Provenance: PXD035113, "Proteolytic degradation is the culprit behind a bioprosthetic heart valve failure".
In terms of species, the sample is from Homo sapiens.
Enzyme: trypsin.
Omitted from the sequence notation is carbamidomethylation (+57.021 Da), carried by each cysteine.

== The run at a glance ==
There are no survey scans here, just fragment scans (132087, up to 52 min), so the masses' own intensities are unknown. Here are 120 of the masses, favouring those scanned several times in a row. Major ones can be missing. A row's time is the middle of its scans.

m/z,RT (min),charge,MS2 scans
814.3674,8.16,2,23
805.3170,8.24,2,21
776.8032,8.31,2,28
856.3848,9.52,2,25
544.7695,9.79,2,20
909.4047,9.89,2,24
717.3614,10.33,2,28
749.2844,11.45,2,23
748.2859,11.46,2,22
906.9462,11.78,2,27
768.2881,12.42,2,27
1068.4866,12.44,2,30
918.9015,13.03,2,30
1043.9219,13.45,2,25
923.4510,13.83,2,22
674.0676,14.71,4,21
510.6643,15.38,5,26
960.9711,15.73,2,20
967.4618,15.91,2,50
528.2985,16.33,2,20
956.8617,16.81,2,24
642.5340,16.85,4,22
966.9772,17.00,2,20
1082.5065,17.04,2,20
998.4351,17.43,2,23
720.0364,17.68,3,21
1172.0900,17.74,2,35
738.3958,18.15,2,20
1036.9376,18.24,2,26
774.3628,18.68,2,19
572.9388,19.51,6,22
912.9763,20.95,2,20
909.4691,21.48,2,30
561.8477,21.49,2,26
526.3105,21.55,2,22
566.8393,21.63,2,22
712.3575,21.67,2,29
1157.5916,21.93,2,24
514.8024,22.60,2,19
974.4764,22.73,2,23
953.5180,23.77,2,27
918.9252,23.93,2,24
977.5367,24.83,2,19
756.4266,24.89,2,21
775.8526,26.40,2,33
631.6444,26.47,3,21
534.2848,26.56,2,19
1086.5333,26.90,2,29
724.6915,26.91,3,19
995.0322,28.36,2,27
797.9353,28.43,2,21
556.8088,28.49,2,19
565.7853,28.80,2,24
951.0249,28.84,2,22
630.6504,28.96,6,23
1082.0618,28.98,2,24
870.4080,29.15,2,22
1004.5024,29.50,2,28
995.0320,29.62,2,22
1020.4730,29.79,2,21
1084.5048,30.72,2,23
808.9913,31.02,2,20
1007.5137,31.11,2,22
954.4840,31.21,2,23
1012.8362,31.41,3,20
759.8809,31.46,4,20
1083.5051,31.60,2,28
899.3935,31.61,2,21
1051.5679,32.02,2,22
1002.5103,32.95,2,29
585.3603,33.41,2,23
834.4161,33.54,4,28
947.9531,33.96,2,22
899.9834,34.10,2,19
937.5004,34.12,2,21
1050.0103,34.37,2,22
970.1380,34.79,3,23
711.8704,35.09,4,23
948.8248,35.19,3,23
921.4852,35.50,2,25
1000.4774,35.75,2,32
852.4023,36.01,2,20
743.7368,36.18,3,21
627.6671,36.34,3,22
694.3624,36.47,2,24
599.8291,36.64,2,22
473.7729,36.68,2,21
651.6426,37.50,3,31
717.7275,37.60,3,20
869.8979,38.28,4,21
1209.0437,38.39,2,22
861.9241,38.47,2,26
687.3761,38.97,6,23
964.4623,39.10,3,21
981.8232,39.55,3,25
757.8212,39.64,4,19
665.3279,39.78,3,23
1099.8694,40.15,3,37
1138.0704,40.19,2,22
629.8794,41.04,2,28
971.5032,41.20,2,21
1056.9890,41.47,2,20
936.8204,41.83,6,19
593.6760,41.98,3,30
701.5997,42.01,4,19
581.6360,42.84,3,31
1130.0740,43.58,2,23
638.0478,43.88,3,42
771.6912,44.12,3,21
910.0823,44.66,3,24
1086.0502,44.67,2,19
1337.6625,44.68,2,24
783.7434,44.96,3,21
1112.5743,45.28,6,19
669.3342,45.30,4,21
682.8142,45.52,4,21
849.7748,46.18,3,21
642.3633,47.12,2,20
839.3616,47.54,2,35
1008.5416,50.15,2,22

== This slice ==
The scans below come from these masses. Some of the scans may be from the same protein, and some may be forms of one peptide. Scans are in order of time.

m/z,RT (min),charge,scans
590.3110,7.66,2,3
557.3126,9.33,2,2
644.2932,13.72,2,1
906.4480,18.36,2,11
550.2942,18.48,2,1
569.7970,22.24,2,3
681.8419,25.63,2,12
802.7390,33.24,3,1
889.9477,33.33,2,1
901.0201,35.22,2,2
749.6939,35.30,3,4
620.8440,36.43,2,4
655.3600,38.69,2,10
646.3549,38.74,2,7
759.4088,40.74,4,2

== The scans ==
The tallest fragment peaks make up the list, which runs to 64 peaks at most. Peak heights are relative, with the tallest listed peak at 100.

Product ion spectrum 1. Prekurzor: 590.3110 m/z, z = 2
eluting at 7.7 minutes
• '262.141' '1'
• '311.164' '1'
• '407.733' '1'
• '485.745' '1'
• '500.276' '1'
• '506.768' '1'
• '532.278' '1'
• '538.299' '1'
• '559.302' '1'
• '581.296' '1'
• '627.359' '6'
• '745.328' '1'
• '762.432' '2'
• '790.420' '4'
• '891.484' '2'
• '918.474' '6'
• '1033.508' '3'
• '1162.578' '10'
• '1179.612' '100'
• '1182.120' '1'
Identified fragments: y2 at 262.141 | p-H2O^2 at 581.296 | b6 at 627.359 | a7 at 762.432 | b7 at 790.420 | b8 at 918.474 | b9 at 1033.508 | p at 1179.612
First choice: VRVNSAYQDK - 0.90

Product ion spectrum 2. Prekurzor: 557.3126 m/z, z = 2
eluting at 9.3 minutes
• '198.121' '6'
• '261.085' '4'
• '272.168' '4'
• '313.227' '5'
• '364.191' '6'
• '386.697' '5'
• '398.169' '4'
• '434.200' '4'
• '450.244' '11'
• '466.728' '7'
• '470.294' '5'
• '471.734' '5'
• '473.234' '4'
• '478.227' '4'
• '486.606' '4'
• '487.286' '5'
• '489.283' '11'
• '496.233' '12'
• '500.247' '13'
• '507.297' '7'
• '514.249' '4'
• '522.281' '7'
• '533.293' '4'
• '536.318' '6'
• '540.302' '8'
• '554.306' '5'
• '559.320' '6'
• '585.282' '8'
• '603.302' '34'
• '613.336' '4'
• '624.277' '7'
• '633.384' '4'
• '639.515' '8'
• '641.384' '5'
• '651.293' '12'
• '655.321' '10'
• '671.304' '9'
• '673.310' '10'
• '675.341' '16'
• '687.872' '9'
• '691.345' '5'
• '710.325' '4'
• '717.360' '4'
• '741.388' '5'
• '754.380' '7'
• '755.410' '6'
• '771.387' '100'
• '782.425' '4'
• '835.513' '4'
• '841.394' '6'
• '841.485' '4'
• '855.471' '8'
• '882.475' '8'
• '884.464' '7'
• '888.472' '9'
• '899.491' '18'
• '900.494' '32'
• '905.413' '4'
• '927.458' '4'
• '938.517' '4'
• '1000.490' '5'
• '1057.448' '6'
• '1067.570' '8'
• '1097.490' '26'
Identified fragments: no assignments
First choice: not identified

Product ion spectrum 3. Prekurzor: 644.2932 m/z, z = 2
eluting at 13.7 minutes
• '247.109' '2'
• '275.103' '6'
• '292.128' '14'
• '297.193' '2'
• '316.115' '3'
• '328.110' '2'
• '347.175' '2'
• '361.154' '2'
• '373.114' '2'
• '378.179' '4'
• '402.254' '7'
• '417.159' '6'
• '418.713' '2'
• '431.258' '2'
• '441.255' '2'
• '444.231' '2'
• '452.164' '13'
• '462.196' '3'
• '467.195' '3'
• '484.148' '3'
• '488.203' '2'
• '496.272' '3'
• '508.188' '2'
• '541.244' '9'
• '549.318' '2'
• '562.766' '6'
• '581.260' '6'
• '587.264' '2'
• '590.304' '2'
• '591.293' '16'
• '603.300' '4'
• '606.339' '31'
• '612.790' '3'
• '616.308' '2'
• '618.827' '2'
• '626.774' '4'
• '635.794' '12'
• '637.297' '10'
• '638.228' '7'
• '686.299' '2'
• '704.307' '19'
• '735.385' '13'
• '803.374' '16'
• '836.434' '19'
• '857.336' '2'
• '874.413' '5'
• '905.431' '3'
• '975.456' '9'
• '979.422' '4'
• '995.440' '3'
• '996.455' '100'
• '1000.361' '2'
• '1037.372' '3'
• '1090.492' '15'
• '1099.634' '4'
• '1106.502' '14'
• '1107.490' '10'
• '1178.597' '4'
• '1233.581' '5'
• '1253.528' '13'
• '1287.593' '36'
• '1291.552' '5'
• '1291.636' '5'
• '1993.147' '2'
Identified fragments: b2-NH3 at 275.103 | b2 at 292.128 | y3 at 402.254 | y7^2 at 418.713 | b3 at 452.164 | y4 at 549.318 | y9^2 at 562.766 | y5 at 606.339 | p-NH3^2 at 635.794 | y6 at 735.385 | y7 at 836.434 | y8-NH3 at 979.422 | y8 at 996.455 | y9-H2O at 1106.502 | y9-NH3 at 1107.490 | p at 1287.593
First choice: YQCTEGFVQR - 0.99

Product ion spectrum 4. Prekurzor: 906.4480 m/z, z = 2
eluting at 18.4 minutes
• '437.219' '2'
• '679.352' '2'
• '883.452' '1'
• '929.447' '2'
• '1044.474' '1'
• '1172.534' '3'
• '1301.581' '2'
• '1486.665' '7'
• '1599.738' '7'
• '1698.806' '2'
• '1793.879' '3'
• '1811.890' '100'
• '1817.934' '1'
Identified fragments: y3 at 437.219 | y6 at 679.352 | b8 at 883.452 | y8 at 929.447 | y9 at 1044.474 | y10 at 1172.534 | y11 at 1301.581 | y13 at 1486.665 | y14 at 1599.738 | y15 at 1698.806 | p at 1811.890
First choice: IVLGQEQDSYGGKFDR - 0.99

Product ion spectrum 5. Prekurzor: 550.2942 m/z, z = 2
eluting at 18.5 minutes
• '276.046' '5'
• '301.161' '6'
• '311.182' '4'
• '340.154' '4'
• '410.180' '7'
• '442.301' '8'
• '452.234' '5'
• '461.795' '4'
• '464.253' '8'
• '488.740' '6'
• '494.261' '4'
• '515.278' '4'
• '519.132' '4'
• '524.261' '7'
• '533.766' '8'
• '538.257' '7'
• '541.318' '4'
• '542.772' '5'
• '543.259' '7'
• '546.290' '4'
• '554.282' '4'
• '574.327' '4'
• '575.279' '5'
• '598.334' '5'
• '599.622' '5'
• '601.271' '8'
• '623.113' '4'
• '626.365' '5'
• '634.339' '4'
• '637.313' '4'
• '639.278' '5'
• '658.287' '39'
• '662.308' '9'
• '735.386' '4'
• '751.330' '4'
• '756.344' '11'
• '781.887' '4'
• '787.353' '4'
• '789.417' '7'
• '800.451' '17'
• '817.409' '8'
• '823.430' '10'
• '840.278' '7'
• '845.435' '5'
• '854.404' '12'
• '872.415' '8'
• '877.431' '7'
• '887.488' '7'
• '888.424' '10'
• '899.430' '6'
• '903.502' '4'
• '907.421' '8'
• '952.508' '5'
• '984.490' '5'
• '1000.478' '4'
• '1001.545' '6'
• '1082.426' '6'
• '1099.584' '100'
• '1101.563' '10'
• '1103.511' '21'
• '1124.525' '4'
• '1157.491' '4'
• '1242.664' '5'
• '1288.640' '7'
Identified fragments: no assignments
First choice: no reliable match

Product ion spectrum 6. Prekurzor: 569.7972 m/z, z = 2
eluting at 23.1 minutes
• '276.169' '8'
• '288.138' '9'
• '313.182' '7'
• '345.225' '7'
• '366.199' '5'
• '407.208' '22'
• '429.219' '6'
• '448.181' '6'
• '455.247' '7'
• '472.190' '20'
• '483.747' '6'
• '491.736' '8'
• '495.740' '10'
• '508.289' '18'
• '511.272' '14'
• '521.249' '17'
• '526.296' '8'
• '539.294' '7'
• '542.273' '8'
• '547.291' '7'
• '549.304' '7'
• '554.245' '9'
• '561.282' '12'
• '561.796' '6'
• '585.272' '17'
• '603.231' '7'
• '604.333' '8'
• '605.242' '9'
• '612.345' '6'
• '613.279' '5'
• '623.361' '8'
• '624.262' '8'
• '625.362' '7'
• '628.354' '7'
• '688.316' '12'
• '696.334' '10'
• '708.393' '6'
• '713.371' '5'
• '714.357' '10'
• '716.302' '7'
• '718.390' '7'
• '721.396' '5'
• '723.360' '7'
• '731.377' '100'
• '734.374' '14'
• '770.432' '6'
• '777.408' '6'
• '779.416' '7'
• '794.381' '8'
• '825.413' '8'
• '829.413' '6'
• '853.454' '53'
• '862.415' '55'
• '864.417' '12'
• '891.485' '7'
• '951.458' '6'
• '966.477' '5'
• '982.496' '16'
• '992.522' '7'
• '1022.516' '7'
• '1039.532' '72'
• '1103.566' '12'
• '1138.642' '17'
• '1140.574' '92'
Identified fragments: y3 at 345.225 | y4 at 508.289 | p-NH3^2 at 561.282 | b7 at 794.381 | y7 at 853.454 | y8 at 982.496 | y9 at 1039.532
First choice: VGEYS[-18.0106]LYIGR - 0.70; else none of these - 0.30

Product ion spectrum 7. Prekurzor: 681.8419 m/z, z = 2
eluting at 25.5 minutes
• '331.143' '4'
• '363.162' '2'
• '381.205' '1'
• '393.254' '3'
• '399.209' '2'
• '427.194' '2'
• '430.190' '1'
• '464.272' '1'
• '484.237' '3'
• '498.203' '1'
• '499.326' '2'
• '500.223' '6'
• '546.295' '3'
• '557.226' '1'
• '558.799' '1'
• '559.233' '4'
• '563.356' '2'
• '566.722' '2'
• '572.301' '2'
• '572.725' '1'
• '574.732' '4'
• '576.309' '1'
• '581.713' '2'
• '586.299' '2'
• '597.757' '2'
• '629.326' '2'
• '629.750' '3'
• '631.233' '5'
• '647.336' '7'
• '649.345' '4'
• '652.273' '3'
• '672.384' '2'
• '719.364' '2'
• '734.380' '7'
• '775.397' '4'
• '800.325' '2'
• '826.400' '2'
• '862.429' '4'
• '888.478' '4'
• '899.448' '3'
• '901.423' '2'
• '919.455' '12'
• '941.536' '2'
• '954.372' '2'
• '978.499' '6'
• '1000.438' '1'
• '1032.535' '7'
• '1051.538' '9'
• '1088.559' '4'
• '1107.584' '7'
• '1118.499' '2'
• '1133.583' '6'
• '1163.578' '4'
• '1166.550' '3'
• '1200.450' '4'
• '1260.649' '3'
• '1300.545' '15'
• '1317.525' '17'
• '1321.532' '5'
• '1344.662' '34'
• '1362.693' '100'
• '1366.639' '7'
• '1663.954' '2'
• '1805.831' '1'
Identified fragments: b3 at 331.143 | b4-NH3 at 427.194 | y4 at 546.295 | y5-H2O at 629.326 | y5 at 647.336 | y6 at 734.380 | y7 at 862.429 | y8-H2O at 901.423 | y8 at 919.455 | y9 at 1032.535 | y10 at 1163.578
First choice: QAMLGQSTEELR - 0.90

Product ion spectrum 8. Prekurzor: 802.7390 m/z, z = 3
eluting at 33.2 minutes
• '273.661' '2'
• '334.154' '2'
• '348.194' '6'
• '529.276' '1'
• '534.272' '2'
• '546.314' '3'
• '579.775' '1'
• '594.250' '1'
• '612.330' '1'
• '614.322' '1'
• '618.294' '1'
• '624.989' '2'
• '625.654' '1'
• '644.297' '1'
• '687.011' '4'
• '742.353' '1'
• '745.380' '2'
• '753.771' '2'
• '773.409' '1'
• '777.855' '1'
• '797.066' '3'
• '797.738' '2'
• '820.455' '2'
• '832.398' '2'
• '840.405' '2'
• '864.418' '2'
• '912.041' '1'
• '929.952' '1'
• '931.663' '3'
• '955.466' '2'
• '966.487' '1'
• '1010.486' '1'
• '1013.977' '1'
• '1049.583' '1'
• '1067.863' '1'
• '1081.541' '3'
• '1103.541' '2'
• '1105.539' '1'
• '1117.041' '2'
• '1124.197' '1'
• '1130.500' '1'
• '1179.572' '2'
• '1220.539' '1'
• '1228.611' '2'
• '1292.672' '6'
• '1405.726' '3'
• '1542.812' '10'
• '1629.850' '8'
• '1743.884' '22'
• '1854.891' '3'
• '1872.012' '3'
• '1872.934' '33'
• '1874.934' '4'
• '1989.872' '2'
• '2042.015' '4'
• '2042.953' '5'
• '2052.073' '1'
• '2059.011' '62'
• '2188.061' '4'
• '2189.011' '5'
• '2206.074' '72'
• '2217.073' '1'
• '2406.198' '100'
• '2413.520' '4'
Identified fragments: y4^2 at 273.661 | int(FW) at 334.154 | b3 at 348.194 | y4-NH3 at 529.276 | b4 at 534.272 | y4 at 546.314 | b10^2 at 614.322 | y17^3 at 687.011 | p-NH3^3 at 797.066 | b15-H2O^2 at 864.418 | y8 at 966.487 | y18^2 at 1103.541 | y10 at 1179.572 | y11 at 1292.672 | y13 at 1542.812 | y14 at 1629.850 | y15 at 1743.884 | y16-H2O at 1854.891 | y16 at 1872.934 | y17-NH3 at 2042.015 | y17 at 2059.011 | y18-H2O at 2188.061 | y18-NH3 at 2189.011 | y18 at 2206.074 | p at 2406.198
First choice: SLFWENSHLLVNSFADNTRR - 0.99

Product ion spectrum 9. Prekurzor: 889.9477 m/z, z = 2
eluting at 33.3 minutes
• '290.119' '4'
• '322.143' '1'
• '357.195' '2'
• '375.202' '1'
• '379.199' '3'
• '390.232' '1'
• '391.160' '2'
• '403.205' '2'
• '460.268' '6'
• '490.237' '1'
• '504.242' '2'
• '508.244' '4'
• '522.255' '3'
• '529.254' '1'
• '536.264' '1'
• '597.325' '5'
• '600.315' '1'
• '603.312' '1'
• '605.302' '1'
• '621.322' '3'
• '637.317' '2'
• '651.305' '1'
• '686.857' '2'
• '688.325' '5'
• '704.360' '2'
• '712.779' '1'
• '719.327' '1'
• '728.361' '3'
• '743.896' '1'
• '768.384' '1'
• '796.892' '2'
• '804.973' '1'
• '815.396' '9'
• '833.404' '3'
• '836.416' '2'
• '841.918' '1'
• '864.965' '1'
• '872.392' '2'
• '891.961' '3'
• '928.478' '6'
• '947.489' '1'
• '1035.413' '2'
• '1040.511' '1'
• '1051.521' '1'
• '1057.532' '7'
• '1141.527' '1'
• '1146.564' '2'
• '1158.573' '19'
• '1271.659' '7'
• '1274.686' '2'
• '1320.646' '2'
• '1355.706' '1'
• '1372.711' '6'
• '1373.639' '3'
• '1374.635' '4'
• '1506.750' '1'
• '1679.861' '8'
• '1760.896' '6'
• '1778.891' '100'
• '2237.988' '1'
Identified fragments: y3 at 460.268 | b5-H2O at 490.237 | b5 at 508.244 | y4 at 597.325 | b6-H2O at 603.312 | b6 at 621.322 | b12-H2O^2 at 651.305 | y11^2 at 686.857 | b7-H2O at 704.360 | y5 at 728.361 | y12^2 at 768.384 | y13^2 at 796.892 | y6 at 815.396 | b8-H2O at 833.404 | y7 at 928.478 | y8-NH3 at 1040.511 | b10 at 1051.521 | y8 at 1057.532 | y9-NH3 at 1141.527 | y9 at 1158.573 | y10 at 1271.659 | y11 at 1372.711 | p at 1778.891
First choice: VSGYTLTELSMHWVR - 0.99

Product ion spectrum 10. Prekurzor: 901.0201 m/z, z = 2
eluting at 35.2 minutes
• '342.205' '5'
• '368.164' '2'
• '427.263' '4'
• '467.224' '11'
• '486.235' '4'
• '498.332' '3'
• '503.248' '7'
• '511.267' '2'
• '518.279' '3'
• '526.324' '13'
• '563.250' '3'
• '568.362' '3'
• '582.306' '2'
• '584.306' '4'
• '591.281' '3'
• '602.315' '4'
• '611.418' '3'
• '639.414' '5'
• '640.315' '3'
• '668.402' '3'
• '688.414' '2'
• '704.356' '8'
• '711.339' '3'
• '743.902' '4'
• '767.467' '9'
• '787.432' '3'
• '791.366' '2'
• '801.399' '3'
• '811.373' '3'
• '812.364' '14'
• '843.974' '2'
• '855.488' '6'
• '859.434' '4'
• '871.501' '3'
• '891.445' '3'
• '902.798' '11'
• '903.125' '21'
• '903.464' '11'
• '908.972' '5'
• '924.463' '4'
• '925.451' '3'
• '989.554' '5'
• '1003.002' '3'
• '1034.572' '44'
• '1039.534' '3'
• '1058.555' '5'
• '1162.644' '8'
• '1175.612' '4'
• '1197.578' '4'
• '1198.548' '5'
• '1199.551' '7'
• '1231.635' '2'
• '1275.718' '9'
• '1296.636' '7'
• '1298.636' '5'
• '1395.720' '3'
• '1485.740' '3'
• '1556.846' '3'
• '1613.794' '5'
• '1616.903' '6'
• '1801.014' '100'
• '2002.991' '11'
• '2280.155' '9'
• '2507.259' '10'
Identified fragments: int(IEV) at 342.205 | b4 at 427.263 | a5 at 498.332 | y4 at 511.267 | b5 at 526.324 | b6 at 639.414 | y5 at 640.315 | y13-NH3^2 at 743.902 | b7 at 767.467 | y9 at 1034.572 | y10 at 1162.644 | y11 at 1275.718 | y14 at 1616.903
First choice: ALIEVLQPLIAEHQAR - 0.90

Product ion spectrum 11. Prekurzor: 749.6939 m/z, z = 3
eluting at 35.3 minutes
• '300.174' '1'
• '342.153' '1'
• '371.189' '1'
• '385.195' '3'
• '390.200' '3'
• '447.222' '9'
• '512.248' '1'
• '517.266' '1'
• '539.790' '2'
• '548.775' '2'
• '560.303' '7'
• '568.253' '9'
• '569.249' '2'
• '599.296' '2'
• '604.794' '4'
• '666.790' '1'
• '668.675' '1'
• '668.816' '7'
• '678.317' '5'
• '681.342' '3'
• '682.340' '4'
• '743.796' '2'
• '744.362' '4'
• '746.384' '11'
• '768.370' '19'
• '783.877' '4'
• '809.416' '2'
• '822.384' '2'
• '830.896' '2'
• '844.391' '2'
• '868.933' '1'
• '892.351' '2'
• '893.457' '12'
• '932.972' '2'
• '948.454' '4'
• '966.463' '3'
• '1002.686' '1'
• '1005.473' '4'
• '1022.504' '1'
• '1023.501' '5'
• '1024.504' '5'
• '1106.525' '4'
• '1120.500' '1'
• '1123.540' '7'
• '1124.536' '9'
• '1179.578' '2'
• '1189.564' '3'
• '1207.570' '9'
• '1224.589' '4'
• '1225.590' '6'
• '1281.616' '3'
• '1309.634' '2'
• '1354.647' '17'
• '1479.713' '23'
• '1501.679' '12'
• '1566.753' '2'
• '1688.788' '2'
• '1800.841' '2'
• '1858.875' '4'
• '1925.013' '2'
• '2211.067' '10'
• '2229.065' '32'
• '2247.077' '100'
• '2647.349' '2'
Identified fragments: no assignments
First choice: no peptide assigned

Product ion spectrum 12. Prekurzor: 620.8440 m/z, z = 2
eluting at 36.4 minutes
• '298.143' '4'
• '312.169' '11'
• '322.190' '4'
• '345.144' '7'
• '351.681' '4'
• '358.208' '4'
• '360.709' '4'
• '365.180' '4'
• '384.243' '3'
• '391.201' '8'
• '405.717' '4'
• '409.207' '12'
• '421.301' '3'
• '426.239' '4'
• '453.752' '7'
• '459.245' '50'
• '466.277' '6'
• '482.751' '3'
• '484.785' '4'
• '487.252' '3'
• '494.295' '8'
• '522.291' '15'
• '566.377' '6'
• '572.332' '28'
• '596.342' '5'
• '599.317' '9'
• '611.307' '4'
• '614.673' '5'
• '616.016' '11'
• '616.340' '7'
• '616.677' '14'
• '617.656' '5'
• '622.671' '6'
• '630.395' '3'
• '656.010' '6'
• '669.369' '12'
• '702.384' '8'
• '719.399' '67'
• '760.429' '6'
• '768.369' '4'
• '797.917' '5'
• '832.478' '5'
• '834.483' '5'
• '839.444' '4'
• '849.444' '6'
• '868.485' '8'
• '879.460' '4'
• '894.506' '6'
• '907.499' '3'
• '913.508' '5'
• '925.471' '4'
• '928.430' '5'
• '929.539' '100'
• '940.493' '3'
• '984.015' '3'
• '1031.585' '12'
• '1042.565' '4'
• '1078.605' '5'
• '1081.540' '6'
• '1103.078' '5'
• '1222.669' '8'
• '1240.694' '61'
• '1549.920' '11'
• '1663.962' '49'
Identified fragments: y2 at 322.190 | b4-H2O at 391.201 | b4 at 409.207 | y3 at 459.245 | a5 at 494.295 | b5 at 522.291 | y4 at 572.332 | b6 at 669.369 | y5-NH3 at 702.384 | y5 at 719.399 | y6 at 832.478 | y7 at 929.539
First choice: [-17.0265]-QVTPLFIHFR - 0.99

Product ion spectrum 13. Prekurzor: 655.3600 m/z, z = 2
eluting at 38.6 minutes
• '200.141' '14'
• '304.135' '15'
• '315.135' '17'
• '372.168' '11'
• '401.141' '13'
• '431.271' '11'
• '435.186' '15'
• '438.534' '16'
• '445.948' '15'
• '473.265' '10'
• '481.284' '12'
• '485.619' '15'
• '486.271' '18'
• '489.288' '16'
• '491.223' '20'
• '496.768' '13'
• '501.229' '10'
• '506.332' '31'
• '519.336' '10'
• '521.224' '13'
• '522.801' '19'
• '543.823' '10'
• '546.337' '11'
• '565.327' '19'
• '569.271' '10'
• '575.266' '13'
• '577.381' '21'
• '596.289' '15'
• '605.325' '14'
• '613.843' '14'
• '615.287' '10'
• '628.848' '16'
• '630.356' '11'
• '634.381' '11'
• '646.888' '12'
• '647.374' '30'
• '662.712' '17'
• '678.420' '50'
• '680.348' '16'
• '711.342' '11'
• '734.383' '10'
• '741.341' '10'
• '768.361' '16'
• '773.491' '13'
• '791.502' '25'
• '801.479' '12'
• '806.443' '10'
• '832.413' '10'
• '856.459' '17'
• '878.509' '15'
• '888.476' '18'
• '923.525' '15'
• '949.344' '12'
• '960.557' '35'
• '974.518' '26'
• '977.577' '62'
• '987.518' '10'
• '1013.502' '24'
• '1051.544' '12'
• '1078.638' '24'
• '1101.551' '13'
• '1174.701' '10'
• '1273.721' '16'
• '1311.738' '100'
Identified fragments: b4-H2O at 315.135 | y8^2 at 489.288 | y4 at 506.332 | y5 at 577.381 | y6 at 678.420 | y7-H2O at 773.491 | y7 at 791.502 | y8-NH3 at 960.557 | y8 at 977.577 | y9 at 1078.638
First choice: GSSTWLTAFVLK - 0.99

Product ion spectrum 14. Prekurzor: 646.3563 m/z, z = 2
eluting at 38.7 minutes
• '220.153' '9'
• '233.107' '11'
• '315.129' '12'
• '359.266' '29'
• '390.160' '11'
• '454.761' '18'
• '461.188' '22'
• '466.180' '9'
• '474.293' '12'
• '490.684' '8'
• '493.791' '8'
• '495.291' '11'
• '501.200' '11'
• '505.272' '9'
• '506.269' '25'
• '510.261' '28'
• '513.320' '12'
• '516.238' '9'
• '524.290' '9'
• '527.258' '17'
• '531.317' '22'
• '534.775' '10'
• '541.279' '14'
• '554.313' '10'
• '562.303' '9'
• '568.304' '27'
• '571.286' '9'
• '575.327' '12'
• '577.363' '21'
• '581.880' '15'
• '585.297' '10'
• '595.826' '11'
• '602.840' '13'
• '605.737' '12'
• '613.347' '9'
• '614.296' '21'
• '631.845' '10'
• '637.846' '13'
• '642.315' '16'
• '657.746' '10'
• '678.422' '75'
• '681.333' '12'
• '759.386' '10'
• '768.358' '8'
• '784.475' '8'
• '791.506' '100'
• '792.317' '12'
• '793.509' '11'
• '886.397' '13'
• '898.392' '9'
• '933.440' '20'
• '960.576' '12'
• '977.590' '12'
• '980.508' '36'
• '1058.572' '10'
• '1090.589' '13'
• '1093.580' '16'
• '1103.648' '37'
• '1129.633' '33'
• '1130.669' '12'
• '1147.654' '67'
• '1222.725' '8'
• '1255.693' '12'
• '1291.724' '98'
Identified fragments: b4 at 315.129 | y3 at 359.266 | b5 at 501.200 | y5 at 577.363 | b6 at 614.296 | p-NH3^2 at 637.846 | y6 at 678.422 | b8-H2O at 768.358 | y7 at 791.506 | b9 at 933.440 | y8 at 977.590 | y10-H2O at 1129.633 | y10 at 1147.654
First choice: GSST[-18.0106]WLTAFVLK - 0.45; else GSS[-18.0106]TWLTAFVLK - 0.40; else none of these - 0.15
Too few site-determining ions to place the modification firmly.

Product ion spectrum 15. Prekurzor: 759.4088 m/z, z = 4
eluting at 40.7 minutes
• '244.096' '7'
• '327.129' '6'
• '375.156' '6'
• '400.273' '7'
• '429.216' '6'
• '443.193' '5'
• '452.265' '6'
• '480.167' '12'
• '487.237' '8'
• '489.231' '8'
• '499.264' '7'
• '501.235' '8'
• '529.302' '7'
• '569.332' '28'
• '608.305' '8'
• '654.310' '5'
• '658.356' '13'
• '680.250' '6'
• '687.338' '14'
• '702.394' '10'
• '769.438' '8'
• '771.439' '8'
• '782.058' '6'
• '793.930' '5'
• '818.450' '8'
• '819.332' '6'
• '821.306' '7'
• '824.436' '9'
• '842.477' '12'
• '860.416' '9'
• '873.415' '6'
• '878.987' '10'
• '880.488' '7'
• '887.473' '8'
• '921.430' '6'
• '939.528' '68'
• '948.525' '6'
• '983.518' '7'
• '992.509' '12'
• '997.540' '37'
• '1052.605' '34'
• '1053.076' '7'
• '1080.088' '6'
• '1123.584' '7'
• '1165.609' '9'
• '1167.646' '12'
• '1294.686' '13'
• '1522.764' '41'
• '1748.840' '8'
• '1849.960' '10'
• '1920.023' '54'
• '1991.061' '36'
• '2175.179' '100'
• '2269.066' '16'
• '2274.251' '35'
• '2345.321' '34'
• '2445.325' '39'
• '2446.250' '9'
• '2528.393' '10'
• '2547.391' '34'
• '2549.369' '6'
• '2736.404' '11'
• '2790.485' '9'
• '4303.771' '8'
Identified fragments: int(NE) at 244.096 | y3 at 400.273 | y4 at 529.302 | y5 at 658.356 | y6 at 771.439 | y13^2 at 793.930 | y7 at 842.477 | b8 at 860.416 | y15^2 at 878.987 | y8 at 939.528 | y9 at 1052.605 | b21-H2O^2 at 1123.584 | y10 at 1167.646 | b17-H2O at 1849.960 | y16 at 1920.023 | y17 at 1991.061 | y19 at 2175.179 | y20 at 2274.251 | y21 at 2345.321 | y23 at 2547.391 | y25 at 2790.485
First choice: LMNETTAVALAYGIYKQDLPALEEKPR - 0.90

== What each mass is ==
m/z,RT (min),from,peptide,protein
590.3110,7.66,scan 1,VRVNSAYQDK,ACAN
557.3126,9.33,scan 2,no label,-
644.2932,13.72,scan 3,YQCTEGFVQR,ACAN
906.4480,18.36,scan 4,IVLGQEQDSYGGKFDR,APCS
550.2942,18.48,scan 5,no label,-
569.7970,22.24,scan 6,VGEYS[-18.0106]LYIGR (uncertain),"APCS, if the peptide is right"
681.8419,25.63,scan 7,QAMLGQSTEELR,APOE
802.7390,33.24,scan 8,SLFWENSHLLVNSFADNTRR,BST1
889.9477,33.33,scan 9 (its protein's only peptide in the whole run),VSGYTLTELSMHWVR,IGHV1-24 (rests on one peptide)
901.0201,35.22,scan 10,ALIEVLQPLIAEHQAR,WARS1
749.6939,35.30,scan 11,no label,-
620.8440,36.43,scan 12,[-17.0265]-QVTPLFIHFR,ANPEP
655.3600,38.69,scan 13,GSSTWLTAFVLK,C4B
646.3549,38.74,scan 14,GSST[-18.0106]WLTAFVLK (site uncertain),C4B
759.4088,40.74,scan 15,LMNETTAVALAYGIYKQDLPALEEKPR,HSPA4

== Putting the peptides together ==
- Scans 1 and 3: 2 peptides of Aggrecan core protein (ACAN, P16112). These scans cover residues 94-103 and 2474-2483 of its 2530 residues.